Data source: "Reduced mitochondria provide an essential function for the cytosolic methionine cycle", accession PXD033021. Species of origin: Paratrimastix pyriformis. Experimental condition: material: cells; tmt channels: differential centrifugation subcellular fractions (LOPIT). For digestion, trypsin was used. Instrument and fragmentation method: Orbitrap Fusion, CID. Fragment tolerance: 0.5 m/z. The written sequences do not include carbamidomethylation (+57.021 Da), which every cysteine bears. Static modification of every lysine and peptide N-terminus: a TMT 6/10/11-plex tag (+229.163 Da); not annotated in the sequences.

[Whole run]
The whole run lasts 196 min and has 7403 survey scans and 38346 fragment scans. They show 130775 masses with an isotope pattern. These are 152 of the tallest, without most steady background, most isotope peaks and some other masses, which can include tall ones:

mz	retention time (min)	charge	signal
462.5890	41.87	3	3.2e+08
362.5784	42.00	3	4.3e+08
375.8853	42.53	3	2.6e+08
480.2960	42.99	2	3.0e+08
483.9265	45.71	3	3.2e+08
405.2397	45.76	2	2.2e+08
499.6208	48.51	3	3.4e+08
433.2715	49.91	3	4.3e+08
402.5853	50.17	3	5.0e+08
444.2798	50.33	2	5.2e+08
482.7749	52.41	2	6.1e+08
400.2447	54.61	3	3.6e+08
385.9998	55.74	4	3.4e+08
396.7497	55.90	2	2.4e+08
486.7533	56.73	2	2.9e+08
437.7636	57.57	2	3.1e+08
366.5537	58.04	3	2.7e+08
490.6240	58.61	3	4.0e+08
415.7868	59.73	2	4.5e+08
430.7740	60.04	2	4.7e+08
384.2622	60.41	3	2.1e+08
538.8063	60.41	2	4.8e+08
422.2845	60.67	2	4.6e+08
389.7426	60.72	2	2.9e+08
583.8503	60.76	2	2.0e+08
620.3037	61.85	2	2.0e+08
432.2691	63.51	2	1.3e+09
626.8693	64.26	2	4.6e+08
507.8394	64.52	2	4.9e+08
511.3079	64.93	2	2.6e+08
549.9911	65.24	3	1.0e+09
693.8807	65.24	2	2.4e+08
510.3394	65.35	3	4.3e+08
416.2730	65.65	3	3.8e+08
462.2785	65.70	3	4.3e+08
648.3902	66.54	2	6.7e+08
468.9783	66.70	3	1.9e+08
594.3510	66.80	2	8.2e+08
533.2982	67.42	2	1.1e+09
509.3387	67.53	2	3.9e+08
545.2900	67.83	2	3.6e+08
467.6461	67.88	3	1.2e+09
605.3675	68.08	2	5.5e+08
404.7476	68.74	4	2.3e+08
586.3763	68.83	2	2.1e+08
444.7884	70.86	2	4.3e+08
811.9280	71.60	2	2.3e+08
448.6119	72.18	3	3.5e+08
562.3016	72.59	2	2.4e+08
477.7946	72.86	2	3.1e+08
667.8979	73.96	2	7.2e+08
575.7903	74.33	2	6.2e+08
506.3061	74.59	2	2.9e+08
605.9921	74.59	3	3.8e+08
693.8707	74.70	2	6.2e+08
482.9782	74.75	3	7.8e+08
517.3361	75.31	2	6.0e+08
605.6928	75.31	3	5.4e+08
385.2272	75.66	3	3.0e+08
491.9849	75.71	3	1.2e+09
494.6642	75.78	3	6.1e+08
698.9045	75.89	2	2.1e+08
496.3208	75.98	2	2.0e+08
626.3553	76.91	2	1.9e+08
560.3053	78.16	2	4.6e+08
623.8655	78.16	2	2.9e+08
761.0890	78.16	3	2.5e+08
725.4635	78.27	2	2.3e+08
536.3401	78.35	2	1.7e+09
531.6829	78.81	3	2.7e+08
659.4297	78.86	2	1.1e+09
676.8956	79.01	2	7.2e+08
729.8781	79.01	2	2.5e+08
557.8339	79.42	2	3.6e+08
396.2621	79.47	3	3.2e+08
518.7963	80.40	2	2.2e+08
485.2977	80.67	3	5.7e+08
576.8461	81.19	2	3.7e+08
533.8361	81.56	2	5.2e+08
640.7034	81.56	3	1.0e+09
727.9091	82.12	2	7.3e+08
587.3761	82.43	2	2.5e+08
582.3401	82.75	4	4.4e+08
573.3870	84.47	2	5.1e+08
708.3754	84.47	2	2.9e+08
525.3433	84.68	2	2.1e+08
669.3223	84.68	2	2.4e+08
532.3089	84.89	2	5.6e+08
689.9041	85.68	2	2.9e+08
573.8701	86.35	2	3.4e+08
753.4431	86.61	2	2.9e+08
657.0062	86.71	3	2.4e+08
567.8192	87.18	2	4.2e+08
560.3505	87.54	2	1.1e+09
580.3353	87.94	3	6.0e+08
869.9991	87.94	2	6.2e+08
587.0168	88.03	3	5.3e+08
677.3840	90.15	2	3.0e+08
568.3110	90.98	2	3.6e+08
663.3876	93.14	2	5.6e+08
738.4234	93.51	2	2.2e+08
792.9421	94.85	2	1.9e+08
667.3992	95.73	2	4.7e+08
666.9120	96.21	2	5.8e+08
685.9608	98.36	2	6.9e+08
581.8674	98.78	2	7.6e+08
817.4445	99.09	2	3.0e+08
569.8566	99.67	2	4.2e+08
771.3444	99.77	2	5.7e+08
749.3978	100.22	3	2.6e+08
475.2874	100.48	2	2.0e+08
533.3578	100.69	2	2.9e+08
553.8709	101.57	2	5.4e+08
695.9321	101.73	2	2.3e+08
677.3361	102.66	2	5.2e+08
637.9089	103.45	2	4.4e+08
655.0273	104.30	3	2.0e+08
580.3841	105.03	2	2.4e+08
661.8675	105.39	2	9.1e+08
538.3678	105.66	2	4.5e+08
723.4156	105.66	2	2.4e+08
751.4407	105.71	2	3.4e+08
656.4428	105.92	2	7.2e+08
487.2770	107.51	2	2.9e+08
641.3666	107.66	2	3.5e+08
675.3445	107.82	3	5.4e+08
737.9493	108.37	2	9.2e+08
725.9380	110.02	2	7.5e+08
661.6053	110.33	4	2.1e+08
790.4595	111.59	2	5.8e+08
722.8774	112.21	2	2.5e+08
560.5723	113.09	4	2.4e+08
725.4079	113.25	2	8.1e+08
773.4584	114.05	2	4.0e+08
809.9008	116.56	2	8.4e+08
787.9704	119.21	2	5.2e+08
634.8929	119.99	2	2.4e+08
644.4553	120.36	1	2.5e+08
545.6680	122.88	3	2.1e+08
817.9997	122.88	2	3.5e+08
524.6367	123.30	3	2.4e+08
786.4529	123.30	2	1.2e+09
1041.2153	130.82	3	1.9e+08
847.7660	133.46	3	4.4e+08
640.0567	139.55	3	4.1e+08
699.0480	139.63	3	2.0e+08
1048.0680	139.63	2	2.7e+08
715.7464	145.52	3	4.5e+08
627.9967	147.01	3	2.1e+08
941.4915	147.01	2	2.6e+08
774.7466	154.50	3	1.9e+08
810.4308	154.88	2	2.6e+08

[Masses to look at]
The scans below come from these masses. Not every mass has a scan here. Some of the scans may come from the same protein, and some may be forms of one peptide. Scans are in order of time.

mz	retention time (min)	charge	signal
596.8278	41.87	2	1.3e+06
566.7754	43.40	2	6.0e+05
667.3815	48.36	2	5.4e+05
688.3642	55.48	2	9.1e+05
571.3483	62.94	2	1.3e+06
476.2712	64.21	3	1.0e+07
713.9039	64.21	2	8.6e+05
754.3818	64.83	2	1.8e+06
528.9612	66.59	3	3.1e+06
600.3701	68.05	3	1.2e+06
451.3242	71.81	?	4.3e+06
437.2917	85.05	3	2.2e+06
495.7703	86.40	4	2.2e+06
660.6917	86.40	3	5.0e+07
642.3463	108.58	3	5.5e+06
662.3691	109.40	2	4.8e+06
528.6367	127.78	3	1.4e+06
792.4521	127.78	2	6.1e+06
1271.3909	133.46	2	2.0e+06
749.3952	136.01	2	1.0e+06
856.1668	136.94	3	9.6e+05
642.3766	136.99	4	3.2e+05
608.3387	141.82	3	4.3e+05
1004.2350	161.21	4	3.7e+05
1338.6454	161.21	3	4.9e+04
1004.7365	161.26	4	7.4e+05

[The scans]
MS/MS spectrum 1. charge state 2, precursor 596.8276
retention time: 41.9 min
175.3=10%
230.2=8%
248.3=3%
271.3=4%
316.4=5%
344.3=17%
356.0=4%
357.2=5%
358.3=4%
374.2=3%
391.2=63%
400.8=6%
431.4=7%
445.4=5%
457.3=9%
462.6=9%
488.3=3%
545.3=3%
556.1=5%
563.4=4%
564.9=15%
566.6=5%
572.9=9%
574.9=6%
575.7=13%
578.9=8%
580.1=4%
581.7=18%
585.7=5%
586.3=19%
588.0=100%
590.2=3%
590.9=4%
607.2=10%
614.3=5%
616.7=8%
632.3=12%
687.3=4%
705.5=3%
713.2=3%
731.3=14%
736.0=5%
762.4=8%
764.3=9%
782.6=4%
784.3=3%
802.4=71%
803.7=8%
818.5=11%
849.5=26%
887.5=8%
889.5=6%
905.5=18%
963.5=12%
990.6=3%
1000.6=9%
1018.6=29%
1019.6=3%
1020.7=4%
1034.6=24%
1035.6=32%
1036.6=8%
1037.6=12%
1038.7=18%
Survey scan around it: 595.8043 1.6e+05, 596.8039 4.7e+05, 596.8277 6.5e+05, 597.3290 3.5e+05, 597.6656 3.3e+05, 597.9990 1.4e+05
Fragment ions:
  175.3 y1
  705.5 y7
  762.4 y8
  849.5 y9
  344.3 b1
  431.4 b2
  488.3 b3
  545.3 b4
  632.3 b5
  731.3 b6
  818.5 b7
  905.5 b8
  1018.6 b9
  271.3 y2-NH3
  357.2 y3-H2O
  445.4 y4-NH3
  687.3 y7-H2O
  614.3 b5-H2O
  887.5 b8-H2O
  1000.6 b9-H2O
  990.6 a9
  588.0 p-H2O++
  1019.6 b9 13C
Top candidate: NSGGSVSSLR
Posterior probability: 0.99
From: Kinesin-like protein (PAPYR_725, A0ABQ8UVW2)

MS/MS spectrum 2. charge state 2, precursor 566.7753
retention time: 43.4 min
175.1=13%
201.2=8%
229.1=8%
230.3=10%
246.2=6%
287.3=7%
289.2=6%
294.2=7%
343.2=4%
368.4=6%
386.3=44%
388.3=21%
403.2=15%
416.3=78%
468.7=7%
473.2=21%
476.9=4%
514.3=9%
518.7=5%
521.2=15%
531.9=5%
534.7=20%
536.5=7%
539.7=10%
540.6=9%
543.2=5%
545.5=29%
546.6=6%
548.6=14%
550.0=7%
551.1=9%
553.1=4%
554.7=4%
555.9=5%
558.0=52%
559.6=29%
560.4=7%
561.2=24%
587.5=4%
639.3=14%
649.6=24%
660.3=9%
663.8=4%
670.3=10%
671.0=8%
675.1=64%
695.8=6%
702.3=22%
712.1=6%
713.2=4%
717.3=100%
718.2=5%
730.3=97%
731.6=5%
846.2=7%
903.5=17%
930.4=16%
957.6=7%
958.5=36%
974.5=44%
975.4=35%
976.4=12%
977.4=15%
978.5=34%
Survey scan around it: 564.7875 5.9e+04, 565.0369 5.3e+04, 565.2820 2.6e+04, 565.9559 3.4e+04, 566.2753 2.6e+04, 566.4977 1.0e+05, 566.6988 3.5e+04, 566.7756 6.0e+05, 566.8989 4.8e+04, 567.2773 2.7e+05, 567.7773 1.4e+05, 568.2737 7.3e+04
Fragment ions:
  175.1 y1
  403.2 y3
  660.3 y5
  717.3 y6
  287.3 b1
  416.3 b2
  473.2 b3
  730.3 b5
  958.5 b7
  289.2 y2-NH3
  388.3 a2
  702.3 a5
  930.4 a7
  558.0 p-H2O++
  718.2 y6 13C
Top candidate: GEGPCPMR
Posterior probability: 0.95
From: Uncharacterized protein (PAPYR_652, A0ABQ8UVQ0)

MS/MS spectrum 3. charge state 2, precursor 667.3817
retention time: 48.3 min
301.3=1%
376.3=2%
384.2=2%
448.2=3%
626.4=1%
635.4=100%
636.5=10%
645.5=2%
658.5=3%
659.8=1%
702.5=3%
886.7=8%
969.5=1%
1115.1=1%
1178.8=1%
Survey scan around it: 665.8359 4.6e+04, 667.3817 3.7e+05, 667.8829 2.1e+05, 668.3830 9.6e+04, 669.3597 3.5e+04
Fragment ions:
  376.3 y1
  702.5 y5
  886.7 y7
  301.3 b1
  448.2 b2
  658.5 p-H2O++
Top candidate: AM(ox)PSPTGAK
Posterior probability: 0.90
From: Uncharacterized protein (PAPYR_8664, A0ABQ8UA89)

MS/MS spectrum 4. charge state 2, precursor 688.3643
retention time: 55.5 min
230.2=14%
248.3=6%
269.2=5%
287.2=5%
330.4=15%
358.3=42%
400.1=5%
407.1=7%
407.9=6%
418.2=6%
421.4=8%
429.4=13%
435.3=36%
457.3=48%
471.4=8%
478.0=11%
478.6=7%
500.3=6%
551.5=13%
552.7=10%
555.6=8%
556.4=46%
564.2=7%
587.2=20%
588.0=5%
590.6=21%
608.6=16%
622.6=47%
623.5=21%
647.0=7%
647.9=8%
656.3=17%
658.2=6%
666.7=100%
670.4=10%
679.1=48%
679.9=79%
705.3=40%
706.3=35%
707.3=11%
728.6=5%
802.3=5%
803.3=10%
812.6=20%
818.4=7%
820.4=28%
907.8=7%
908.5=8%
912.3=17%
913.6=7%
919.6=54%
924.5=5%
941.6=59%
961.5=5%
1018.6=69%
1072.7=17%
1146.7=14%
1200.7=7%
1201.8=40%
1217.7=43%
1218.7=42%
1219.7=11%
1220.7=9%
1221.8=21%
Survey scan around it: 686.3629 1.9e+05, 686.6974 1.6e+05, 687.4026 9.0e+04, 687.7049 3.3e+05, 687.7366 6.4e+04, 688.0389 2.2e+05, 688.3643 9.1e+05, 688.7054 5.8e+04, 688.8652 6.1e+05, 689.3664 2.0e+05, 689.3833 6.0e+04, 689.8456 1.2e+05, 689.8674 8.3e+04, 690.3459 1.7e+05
Fragment ions:
  435.3 y3
  820.4 y6
  919.6 y7
  1018.6 y8
  358.3 b1
  457.3 b2
  556.4 b3
  812.6 b5
  941.6 b6
  1072.7 b7
  1201.8 b8
  287.2 y2-NH3
  418.2 y3-NH3
  802.3 y6-H2O
  924.5 b6-NH3
  330.4 a1
  429.4 a2
  679.1 p-H2O++
Top candidate: QVVQQEMER
Posterior probability: 0.99
From: Uncharacterized protein (PAPYR_9429, A0ABQ8UFH7)

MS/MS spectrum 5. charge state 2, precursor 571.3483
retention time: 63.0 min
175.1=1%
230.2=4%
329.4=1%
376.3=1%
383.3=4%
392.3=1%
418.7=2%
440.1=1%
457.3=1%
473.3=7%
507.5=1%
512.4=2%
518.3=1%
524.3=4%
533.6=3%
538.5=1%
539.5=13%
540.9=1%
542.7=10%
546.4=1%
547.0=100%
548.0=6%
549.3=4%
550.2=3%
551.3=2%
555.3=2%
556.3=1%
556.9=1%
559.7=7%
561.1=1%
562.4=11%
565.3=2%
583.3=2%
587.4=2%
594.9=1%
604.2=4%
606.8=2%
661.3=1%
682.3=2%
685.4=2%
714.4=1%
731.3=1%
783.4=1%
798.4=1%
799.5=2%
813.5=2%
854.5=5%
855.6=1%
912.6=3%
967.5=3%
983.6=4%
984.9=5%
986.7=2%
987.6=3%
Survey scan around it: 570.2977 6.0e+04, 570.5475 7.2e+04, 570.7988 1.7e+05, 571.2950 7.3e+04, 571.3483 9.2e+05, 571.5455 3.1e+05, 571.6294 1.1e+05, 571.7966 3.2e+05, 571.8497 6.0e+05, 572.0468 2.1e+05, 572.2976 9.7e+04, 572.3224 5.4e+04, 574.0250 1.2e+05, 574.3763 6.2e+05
Fragment ions:
  512.4 b4
  583.3 b5
  682.3 b6
  854.5 b8
  967.5 b9
  562.4 p-H2O++
  855.6 b8 13C
Top candidate: GGPAAVTAIR
Posterior probability: 0.90
From: Uncharacterized protein (PAPYR_652, A0ABQ8UVQ0)

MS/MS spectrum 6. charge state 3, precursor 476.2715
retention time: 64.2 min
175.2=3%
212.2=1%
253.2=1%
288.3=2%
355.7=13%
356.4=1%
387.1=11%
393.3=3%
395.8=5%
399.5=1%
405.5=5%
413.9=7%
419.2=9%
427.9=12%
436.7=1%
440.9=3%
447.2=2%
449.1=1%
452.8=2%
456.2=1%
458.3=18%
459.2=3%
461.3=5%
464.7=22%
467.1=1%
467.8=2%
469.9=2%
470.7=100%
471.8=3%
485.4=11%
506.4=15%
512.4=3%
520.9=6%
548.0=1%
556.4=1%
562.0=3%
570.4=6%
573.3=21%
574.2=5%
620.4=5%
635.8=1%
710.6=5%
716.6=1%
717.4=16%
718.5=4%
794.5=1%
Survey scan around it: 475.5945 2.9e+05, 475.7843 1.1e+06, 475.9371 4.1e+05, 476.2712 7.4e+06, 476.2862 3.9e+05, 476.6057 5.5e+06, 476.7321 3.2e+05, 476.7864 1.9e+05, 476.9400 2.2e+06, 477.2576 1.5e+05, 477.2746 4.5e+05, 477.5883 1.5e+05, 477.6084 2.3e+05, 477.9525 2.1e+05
Fragment ions:
  175.2 y1
  387.1 y3
  458.3 y4
  573.3 y5
  710.6 y6
  355.7 y6++
  461.3 y8++
  393.3 b1
  506.4 b2
  717.4 b4
  427.9 b5++
  485.4 b6++
  520.9 b7++
  570.4 b8++
  419.2 b5-H2O++ or b5-NH3++
  470.7 p-H2O+++
  459.2 y4 13C
  574.2 y5 13C
  718.5 b4 13C
Top candidate: YIPNHDAVIR
Posterior probability: 0.99
From: Fucosyltransferase (PAPYR_7480, A0ABQ8UEJ2)

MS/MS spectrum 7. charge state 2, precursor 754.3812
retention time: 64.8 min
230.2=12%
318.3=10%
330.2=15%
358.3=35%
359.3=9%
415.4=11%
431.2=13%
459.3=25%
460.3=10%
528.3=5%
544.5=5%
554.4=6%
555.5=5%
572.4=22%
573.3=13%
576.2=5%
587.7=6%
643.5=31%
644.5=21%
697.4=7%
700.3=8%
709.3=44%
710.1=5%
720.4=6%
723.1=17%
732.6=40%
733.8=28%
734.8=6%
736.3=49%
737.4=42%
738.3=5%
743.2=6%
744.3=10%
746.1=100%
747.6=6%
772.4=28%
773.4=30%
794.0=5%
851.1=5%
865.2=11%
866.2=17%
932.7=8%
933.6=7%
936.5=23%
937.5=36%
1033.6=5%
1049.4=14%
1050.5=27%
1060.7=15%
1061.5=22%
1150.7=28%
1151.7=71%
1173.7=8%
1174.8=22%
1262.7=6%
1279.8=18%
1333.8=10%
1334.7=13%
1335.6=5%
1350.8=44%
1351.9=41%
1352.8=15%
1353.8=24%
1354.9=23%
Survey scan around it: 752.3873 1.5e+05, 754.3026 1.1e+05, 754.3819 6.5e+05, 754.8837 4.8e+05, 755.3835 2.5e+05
Fragment ions:
  576.2 y4
  736.3 y5
  936.5 y7
  1049.4 y8
  1150.7 y9
  358.3 b1
  459.3 b2
  572.4 b3
  643.5 b4
  772.4 b5
  932.7 b6
  1060.7 b7
  1173.7 b8
  1333.8 b9
  554.4 b3-H2O
  330.2 a1
  544.5 a3
  431.2 y3-NH3 or a2
  359.3 b1 13C
  460.3 b2 13C
Top candidate: QTLAECQLCR
Posterior probability: 0.99
From: Kinesin-like protein (PAPYR_725, A0ABQ8UVW2)

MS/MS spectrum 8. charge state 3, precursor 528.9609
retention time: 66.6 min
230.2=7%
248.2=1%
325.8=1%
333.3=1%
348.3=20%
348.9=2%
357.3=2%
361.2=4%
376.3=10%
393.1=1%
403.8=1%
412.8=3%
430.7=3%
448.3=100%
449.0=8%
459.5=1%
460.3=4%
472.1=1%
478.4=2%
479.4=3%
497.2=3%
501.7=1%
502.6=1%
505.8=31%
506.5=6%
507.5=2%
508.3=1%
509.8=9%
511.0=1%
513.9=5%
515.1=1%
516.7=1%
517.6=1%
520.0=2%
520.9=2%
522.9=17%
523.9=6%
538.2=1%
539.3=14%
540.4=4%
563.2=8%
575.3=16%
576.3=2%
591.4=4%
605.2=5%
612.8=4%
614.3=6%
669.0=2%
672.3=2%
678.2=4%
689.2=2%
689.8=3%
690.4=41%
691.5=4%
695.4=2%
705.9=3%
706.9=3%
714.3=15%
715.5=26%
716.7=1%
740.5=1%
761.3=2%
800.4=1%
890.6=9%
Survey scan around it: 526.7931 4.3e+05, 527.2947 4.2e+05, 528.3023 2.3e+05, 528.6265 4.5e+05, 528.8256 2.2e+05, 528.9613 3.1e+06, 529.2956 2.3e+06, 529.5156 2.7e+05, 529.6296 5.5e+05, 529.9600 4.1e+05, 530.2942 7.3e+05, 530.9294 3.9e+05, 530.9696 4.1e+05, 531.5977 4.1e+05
Fragment ions: no ion series assigned
Top candidate: not identified

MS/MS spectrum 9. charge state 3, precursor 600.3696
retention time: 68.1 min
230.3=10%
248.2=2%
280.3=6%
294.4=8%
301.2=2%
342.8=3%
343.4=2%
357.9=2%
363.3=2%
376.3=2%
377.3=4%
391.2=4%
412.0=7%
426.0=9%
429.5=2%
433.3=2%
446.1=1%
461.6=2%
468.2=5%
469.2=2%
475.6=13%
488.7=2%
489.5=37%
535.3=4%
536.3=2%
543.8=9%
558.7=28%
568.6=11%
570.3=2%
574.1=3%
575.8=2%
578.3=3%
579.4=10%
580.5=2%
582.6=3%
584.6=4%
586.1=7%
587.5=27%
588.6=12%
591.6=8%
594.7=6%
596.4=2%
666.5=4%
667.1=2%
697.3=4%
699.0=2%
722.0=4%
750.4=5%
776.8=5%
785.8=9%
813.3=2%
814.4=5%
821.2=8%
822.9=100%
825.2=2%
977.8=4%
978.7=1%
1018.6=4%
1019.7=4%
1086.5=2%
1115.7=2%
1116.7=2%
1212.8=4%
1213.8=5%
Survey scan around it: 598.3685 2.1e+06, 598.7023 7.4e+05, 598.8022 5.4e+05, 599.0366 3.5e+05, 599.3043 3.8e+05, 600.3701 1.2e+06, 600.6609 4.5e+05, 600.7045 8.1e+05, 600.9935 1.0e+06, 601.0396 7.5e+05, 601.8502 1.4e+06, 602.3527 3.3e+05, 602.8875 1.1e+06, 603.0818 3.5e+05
Fragment ions:
  468.2 y4
  412.0 y7++
  1018.6 y9
  1115.7 y10
  558.7 y10++
  1212.8 y11
  587.5 b1
  294.4 b1++
  342.8 b2++
  977.8 b5
  489.5 b5++
  578.3 y5-H2O
  579.4 y5-NH3
  469.2 y4 13C
  580.5 y5-NH3 13C
  588.6 b1 13C
  978.7 b5 13C
Top candidate: KPPPVPEQPPVR
Posterior probability: 0.99
From: Fucosyltransferase (PAPYR_7480, A0ABQ8UEJ2)

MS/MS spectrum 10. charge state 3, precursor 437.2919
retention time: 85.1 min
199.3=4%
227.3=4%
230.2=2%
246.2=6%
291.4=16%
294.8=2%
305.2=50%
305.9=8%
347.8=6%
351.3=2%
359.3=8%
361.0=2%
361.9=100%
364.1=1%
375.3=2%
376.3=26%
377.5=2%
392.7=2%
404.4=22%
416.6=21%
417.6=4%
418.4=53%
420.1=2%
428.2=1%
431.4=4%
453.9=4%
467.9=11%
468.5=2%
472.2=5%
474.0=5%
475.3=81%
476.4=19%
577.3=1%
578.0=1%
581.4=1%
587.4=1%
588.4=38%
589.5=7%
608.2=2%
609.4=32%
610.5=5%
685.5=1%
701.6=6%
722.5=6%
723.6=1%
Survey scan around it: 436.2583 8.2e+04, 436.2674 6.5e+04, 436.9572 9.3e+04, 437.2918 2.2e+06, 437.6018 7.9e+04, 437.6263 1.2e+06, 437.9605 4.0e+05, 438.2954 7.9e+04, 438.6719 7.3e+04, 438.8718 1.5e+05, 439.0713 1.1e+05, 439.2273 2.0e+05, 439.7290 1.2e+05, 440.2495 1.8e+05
Fragment ions:
  376.3 y1
  475.3 y2
  588.4 y3
  701.6 y4
  351.3 y4++
  420.1 y5++
  359.3 b1
  472.2 b2
  609.4 b3
  305.2 b3++
  722.5 b4
  361.9 b4++
  418.4 b5++
  467.9 b6++
  377.5 y1 13C
  589.5 y3 13C
  610.5 b3 13C
  723.6 b4 13C
Top candidate: ELHLIVK
Posterior probability: 0.99
From: Metallophosphatase family protein (PAPYR_1845, A0ABQ8URE5)

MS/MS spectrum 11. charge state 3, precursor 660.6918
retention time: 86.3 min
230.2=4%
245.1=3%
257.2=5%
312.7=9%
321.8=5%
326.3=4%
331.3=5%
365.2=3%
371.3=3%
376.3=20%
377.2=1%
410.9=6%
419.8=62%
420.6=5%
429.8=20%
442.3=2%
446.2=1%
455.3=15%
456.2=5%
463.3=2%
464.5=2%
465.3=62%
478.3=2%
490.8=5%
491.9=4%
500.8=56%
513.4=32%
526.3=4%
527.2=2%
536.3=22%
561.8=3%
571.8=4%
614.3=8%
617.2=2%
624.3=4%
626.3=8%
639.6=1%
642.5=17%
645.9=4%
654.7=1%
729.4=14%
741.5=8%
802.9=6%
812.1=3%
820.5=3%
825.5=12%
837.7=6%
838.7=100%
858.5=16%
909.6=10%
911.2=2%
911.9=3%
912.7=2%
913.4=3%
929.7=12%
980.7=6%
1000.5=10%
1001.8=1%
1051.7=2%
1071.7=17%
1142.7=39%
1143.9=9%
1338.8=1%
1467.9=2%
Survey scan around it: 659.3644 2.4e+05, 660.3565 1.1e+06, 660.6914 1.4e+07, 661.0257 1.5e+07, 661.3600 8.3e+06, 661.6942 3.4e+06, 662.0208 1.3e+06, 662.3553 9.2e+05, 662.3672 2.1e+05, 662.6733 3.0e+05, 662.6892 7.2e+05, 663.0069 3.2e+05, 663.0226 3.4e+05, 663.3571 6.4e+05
Fragment ions:
  376.3 y1
  513.4 y2
  257.2 y2++
  642.5 y3
  741.5 y4
  371.3 y4++
  838.7 y5
  419.8 y5++
  909.6 y6
  455.3 y6++
  980.7 y7
  490.8 y7++
  1051.7 y8
  526.3 y8++
  561.8 y9++
  626.3 y10++
  825.5 y13++
  331.3 b1
  614.3 b3
  729.4 b4
  858.5 b5
  429.8 b5++
  929.7 b6
  465.3 b6++
  1000.5 b7
  500.8 b7++
  1071.7 b8
  536.3 b8++
  1142.7 b9
  571.8 b9++
  1338.8 b11
  1467.9 b12
  802.9 b13++
  820.5 y5-H2O
  377.2 y1 13C
Top candidate: TPWDEAAAAPVEHK
Posterior probability: 0.99
From: Poly polymerase and DNA-ligase zn-finger region family protein (PAPYR_144, A0ABQ8UUZ7)

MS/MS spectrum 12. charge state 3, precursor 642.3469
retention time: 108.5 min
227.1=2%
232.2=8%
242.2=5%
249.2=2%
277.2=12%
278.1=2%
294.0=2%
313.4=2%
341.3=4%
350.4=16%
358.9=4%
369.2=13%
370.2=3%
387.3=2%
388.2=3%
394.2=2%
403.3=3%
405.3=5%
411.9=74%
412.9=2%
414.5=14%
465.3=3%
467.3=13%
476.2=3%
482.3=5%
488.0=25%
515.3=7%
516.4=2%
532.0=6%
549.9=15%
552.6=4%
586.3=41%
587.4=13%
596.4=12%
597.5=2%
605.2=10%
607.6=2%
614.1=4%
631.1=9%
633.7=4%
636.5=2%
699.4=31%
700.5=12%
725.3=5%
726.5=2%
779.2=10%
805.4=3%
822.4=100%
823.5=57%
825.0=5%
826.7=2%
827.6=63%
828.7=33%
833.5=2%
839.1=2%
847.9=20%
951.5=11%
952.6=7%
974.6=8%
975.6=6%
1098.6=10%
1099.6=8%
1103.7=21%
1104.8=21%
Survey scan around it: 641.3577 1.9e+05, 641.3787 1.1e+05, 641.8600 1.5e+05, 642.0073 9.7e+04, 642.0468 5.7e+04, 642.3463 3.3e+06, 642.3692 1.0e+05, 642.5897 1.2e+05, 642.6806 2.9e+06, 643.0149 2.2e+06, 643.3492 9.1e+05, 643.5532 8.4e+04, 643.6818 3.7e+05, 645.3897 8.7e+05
Fragment ions:
  232.2 y2
  369.2 y3
  482.3 y4
  596.4 y5
  725.3 y6
  822.4 y7
  411.9 y7++
  951.5 y8
  476.2 y8++
  1098.6 y9
  549.9 y9++
  515.3 b2
  586.3 b3
  699.4 b4
  350.4 b4++
  827.6 b5
  414.5 b5++
  974.6 b6
  488.0 b6++
  1103.7 b7
  779.2 b11++
  847.9 b12++
  805.4 y7-NH3
  467.3 y8-H2O++
  388.2 a1
  370.2 y3 13C
  516.4 b2 13C
  587.4 b3 13C
  597.5 y5 13C
  700.5 b4 13C
  726.5 y6 13C
  823.5 y7 13C
  828.7 b5 13C
  952.6 y8 13C
  1099.6 y9 13C
Top candidate: WVALQFEPENIHGR
Posterior probability: 0.99
From: Fucosyltransferase (PAPYR_7480, A0ABQ8UEJ2)

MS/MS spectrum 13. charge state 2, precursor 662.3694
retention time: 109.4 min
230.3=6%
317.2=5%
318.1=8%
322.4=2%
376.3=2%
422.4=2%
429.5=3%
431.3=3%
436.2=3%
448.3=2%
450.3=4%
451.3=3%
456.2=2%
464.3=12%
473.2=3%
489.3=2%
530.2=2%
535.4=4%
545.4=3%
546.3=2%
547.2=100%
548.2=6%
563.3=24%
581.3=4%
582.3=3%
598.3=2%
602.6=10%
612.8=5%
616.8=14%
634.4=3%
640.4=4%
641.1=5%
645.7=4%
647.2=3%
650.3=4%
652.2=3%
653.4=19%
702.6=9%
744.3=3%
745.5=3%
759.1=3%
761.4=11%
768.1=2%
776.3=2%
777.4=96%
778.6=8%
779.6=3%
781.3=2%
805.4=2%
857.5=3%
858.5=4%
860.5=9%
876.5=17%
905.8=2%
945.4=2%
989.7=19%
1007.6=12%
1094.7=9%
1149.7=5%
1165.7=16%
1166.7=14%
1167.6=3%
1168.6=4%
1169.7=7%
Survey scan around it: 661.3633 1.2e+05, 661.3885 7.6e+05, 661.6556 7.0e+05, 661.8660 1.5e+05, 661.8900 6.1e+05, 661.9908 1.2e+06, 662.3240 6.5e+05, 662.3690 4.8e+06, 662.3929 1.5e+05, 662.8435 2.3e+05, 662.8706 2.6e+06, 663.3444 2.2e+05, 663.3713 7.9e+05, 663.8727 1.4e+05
Fragment ions:
  448.3 y3
  547.2 y4
  761.4 y6
  860.5 y7
  1007.6 y8
  464.3 b2
  563.3 b3
  777.4 b5
  876.5 b6
  989.7 b7
  1149.7 b8
  318.1 y2-NH3
  431.3 y3-NH3
  530.2 y4-NH3
  744.3 y6-NH3
  545.4 b3-H2O
  858.5 b6-H2O
  436.2 a2
  535.4 a3
  634.4 a4
  653.4 p-H2O++
  548.2 y4 13C
  778.6 b5 13C
Top candidate: SFVVDVICR
Posterior probability: 0.99
From: Uncharacterized protein (PAPYR_652, A0ABQ8UVQ0)

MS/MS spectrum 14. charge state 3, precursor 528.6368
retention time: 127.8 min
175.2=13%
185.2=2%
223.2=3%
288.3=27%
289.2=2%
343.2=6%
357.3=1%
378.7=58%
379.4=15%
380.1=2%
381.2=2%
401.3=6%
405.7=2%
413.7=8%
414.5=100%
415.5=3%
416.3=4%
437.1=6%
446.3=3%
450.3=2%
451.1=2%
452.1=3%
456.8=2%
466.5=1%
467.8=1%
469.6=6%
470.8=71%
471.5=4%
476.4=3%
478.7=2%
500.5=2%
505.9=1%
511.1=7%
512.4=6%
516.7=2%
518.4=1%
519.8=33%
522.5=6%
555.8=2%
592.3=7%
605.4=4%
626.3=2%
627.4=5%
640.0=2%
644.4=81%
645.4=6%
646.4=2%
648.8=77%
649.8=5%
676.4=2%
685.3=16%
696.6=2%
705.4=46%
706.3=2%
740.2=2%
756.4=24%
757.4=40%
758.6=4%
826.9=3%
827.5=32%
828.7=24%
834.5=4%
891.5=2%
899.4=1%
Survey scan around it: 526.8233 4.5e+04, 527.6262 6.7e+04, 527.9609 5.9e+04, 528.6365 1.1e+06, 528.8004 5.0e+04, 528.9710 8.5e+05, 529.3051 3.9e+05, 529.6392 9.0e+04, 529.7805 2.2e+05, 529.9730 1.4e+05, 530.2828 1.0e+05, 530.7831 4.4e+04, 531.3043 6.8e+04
Fragment ions:
  175.2 y1
  288.3 y2
  401.3 y3
  644.4 y5
  757.4 y6
  379.4 y6++
  450.3 y8++
  416.3 b2
  685.3 b5
  756.4 b6
  378.7 b6++
  827.5 b7
  414.5 b7++
  470.8 b8++
  592.3 b10++
  648.8 b11++
  705.4 b12++
  512.4 y4-NH3
  626.3 y5-H2O
  627.4 y5-NH3
  640.0 b11-H2O++
  645.4 y5 13C
  758.6 y6 13C
Top candidate: VSDPGAAIDQLLR
Posterior probability: 0.99
From: Uncharacterized protein (PAPYR_652, A0ABQ8UVQ0)

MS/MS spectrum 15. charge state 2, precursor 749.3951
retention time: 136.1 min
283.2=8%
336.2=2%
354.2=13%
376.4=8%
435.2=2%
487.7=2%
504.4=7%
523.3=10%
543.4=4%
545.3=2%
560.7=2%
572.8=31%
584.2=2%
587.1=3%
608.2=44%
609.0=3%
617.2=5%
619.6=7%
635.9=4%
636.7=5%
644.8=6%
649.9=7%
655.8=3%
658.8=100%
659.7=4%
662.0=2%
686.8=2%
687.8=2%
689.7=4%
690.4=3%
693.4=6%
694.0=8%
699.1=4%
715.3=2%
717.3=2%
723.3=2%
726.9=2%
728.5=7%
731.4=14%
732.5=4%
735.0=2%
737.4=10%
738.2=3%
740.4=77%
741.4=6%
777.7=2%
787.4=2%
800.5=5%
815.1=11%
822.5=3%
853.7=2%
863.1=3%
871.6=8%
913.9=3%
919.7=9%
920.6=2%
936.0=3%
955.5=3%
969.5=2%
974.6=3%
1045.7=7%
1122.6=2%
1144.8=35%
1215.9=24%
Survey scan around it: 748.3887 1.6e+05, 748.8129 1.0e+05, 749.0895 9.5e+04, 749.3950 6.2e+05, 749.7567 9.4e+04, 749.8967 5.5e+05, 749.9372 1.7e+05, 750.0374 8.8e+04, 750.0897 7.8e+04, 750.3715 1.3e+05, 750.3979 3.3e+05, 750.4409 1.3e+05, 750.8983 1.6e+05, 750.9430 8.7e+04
Fragment ions:
  283.2 y2
  354.2 y3
  955.5 y9
  543.4 b3
  728.5 b5
  974.6 b7
  1045.7 b8
  1144.8 b9
  1215.9 b10
  336.2 y3-H2O
  740.4 p-H2O++
Top candidate: SLIGQMDAVATY
Posterior probability: 0.99
From: Fucosyltransferase (PAPYR_7480, A0ABQ8UEJ2)

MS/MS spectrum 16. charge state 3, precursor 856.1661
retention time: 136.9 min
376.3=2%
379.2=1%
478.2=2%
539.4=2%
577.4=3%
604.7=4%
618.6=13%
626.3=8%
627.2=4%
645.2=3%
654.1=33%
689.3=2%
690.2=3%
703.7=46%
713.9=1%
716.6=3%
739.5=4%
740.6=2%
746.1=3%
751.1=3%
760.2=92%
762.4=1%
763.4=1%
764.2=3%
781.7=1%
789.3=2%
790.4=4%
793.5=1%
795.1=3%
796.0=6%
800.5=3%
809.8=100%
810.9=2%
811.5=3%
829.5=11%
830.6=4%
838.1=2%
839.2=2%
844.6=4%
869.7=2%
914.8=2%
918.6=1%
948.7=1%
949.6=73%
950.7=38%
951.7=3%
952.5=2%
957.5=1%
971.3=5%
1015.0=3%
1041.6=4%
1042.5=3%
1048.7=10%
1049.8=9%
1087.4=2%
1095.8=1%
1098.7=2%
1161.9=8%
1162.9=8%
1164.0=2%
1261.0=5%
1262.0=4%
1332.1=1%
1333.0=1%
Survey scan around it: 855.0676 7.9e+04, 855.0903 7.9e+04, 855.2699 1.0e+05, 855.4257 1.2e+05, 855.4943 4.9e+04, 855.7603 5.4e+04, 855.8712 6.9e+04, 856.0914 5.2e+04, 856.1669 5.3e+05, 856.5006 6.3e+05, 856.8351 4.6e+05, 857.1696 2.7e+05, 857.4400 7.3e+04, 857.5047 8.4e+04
Fragment ions:
  376.3 y1
  539.4 y2
  626.3 y3
  739.5 y4
  949.6 y6
  1048.7 y7
  1161.9 y8
  1261.0 y9
  829.5 b6
  1041.6 b8
  618.6 b10++
  654.1 b11++
  703.7 b12++
  760.2 b13++
  809.8 b14++
  914.8 b16++
  971.3 b17++
  811.5 b6-H2O
  800.5 b14-H2O++
  627.2 y3 13C
  740.6 y4 13C
  830.6 b6 13C
  950.7 y6 13C
  1042.5 b8 13C
  1262.0 y9 13C
Top candidate: ACIAAIPDGHAVLVPLISYK
Posterior probability: 0.99
From: Uncharacterized protein (PAPYR_10539, A0ABQ8U5Q3)

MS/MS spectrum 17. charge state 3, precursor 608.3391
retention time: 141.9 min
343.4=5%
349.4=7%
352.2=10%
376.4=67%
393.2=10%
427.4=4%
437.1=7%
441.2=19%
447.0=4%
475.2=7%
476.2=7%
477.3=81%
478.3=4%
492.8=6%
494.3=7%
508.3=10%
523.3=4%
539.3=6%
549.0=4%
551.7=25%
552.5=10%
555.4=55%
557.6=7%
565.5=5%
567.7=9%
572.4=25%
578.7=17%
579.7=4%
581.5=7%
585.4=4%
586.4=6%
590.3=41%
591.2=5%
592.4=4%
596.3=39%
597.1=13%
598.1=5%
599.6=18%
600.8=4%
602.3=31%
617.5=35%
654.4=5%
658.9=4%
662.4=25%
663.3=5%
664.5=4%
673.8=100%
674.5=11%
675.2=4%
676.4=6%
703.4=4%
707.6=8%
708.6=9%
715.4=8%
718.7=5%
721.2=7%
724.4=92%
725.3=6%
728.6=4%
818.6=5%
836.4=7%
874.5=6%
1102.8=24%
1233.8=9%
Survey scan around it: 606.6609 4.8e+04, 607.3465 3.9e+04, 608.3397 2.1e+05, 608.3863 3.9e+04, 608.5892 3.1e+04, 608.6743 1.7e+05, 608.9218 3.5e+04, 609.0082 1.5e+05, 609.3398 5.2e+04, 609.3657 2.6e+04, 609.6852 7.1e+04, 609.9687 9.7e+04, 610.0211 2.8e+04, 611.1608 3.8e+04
Fragment ions:
  376.4 y1
  477.3 y2
  590.3 y3
  836.4 y5
  475.2 y6++
  581.5 y8++
  662.4 b4
  874.5 b6
  494.3 b7++
  1102.8 b8
  551.7 b8++
  1233.8 b9
  617.5 b9++
  673.8 b10++
  724.4 b11++
  703.4 y4-H2O
  715.4 b11-H2O++
  572.4 y3-H2O or y8-H2O++
  602.3 p-H2O+++
  478.3 y2 13C
  591.2 y3 13C
  663.3 b4 13C
Top candidate: GEVFPDLDMLTK
Posterior probability: 0.99
From: Box H/ACA snoRNP assembly protein Shq1 (PAPYR_10360, A0ABQ8U8T7)

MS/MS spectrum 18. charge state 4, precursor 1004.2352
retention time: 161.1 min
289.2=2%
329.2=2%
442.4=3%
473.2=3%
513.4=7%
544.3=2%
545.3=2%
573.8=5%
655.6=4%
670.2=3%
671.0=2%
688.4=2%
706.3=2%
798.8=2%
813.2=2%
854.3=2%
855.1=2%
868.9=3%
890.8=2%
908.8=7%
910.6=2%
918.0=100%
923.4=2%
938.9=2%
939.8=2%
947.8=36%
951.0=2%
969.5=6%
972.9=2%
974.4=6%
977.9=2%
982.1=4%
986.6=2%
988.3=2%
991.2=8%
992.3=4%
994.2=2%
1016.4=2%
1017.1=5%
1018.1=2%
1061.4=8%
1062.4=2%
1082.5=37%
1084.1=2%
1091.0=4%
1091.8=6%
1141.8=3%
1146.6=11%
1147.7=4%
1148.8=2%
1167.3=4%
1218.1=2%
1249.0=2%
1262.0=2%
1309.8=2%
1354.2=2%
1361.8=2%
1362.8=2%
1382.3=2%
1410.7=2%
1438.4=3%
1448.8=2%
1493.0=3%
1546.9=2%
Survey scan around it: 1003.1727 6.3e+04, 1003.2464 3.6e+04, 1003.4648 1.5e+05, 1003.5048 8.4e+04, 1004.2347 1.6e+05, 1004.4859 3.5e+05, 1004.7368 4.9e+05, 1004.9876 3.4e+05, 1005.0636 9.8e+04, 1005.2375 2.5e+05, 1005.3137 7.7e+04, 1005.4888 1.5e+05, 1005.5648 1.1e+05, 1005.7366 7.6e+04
Fragment ions:
  473.2 y4
  1146.6 y10
  573.8 y10++
  868.9 y15++
  1061.4 y19++
  442.4 b2
  513.4 b3
  969.5 b7
  947.8 b14++
  991.2 b15++
  1091.0 b17++
  1147.7 y10 13C
Top candidate: VIAPMLDSCFECQLSSLPPQTTYPMCTIASNPR
Posterior probability: 0.99
From: NEDD8-activating enzyme E1 catalytic subunit (PAPYR_10570, A0ABQ8U9H5)

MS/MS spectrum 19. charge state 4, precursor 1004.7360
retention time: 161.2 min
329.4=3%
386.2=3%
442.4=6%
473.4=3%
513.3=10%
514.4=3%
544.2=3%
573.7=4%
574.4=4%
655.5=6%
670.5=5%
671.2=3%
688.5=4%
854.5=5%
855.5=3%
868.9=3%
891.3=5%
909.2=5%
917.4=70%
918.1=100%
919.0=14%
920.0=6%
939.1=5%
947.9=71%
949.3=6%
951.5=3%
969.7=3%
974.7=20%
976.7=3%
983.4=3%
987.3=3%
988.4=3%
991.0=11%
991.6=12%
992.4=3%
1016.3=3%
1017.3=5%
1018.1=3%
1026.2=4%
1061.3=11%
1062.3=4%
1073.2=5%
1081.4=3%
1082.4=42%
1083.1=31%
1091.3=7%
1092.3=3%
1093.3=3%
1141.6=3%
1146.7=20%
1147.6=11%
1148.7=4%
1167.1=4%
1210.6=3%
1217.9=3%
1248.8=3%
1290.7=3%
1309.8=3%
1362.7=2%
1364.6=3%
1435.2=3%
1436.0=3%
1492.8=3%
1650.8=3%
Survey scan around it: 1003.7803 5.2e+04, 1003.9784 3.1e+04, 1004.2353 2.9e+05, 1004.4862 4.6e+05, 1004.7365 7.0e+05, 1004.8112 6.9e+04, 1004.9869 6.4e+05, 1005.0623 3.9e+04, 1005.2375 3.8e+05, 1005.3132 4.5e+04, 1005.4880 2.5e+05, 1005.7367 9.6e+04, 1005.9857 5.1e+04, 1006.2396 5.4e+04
Fragment ions:
  386.2 y3
  473.4 y4
  544.2 y5
  1146.7 y10
  655.5 y11++
  917.4 y16++
  1061.3 y19++
  442.4 b2
  513.3 b3
  854.5 b6
  969.7 b7
  1492.8 b11
  947.9 b14++
  991.0 b15++
  951.5 b7-H2O
  1082.4 b17-H2O++
  514.4 b3 13C
  855.5 b6 13C
  1147.6 y10 13C
Top candidate: VIAPMLDSCFECQLSSLPPQTTYPMCTIASNPR isolated at M+2
Posterior probability: 0.95
From: NEDD8-activating enzyme E1 catalytic subunit (PAPYR_10570, A0ABQ8U9H5)

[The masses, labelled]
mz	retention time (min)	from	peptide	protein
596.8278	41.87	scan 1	NSGGSVSSLR	Kinesin-like protein (A0ABQ8UVW2)
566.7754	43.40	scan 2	GEGPCPMR	Uncharacterized protein (A0ABQ8UVQ0)
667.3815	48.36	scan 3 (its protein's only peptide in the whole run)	AM(ox)PSPTGAK	Uncharacterized protein (A0ABQ8UA89) (rests on one peptide)
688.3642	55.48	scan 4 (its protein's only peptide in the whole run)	QVVQQEMER	Uncharacterized protein (A0ABQ8UFH7) (rests on one peptide)
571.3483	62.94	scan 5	GGPAAVTAIR	Uncharacterized protein (A0ABQ8UVQ0)
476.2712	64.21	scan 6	YIPNHDAVIR	Fucosyltransferase (A0ABQ8UEJ2)
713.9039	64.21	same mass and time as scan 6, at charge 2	YIPNHDAVIR	Fucosyltransferase (A0ABQ8UEJ2)
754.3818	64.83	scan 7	QTLAECQLCR	Kinesin-like protein (A0ABQ8UVW2)
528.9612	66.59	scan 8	unassigned	-
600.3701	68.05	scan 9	KPPPVPEQPPVR	Fucosyltransferase (A0ABQ8UEJ2)
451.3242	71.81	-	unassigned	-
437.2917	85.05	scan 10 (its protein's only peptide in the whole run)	ELHLIVK	Metallophosphatase family protein (A0ABQ8URE5) (rests on one peptide)
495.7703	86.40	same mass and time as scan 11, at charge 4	TPWDEAAAAPVEHK	Poly polymerase and DNA-ligase zn-finger region family protein (A0ABQ8UUZ7)
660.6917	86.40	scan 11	TPWDEAAAAPVEHK	Poly polymerase and DNA-ligase zn-finger region family protein (A0ABQ8UUZ7)
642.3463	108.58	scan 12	WVALQFEPENIHGR	Fucosyltransferase (A0ABQ8UEJ2)
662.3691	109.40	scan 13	SFVVDVICR	Uncharacterized protein (A0ABQ8UVQ0)
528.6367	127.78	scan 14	VSDPGAAIDQLLR	Uncharacterized protein (A0ABQ8UVQ0)
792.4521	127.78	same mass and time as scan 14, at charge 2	VSDPGAAIDQLLR	Uncharacterized protein (A0ABQ8UVQ0)
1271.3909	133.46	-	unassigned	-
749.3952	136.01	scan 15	SLIGQMDAVATY	Fucosyltransferase (A0ABQ8UEJ2)
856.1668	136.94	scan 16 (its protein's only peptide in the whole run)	ACIAAIPDGHAVLVPLISYK	Uncharacterized protein (A0ABQ8U5Q3) (rests on one peptide)
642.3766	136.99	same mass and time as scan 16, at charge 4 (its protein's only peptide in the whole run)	ACIAAIPDGHAVLVPLISYK	Uncharacterized protein (A0ABQ8U5Q3) (rests on one peptide)
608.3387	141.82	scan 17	GEVFPDLDMLTK	Box H/ACA snoRNP assembly protein Shq1 (A0ABQ8U8T7)
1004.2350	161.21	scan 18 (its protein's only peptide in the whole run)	VIAPMLDSCFECQLSSLPPQTTYPMCTIASNPR	NEDD8-activating enzyme E1 catalytic subunit (A0ABQ8U9H5) (rests on one peptide)
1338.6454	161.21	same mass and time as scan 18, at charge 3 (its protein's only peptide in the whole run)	VIAPMLDSCFECQLSSLPPQTTYPMCTIASNPR	NEDD8-activating enzyme E1 catalytic subunit (A0ABQ8U9H5) (rests on one peptide)
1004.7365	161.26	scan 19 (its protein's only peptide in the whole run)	VIAPMLDSCFECQLSSLPPQTTYPMCTIASNPR isolated at M+2	NEDD8-activating enzyme E1 catalytic subunit (A0ABQ8U9H5) (rests on one peptide)

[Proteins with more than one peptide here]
- Scans 1 and 7: 2 peptides of Kinesin-like protein (PAPYR_725, A0ABQ8UVW2). These scans cover residues 133-142 and 343-352 of its 806 residues.
- Scans 2, 5, 13 and 14: 4 peptides of Uncharacterized protein (PAPYR_652, A0ABQ8UVQ0). These scans cover residues 183-195, 262-271, 294-302 and 332-339 of its 482 residues.
- Scans 6, 9, 12 and 15: 4 peptides of Fucosyltransferase (PAPYR_7480, A0ABQ8UEJ2). These scans cover residues 97-108, 319-332, 337-348 and 476-485 of its 532 residues.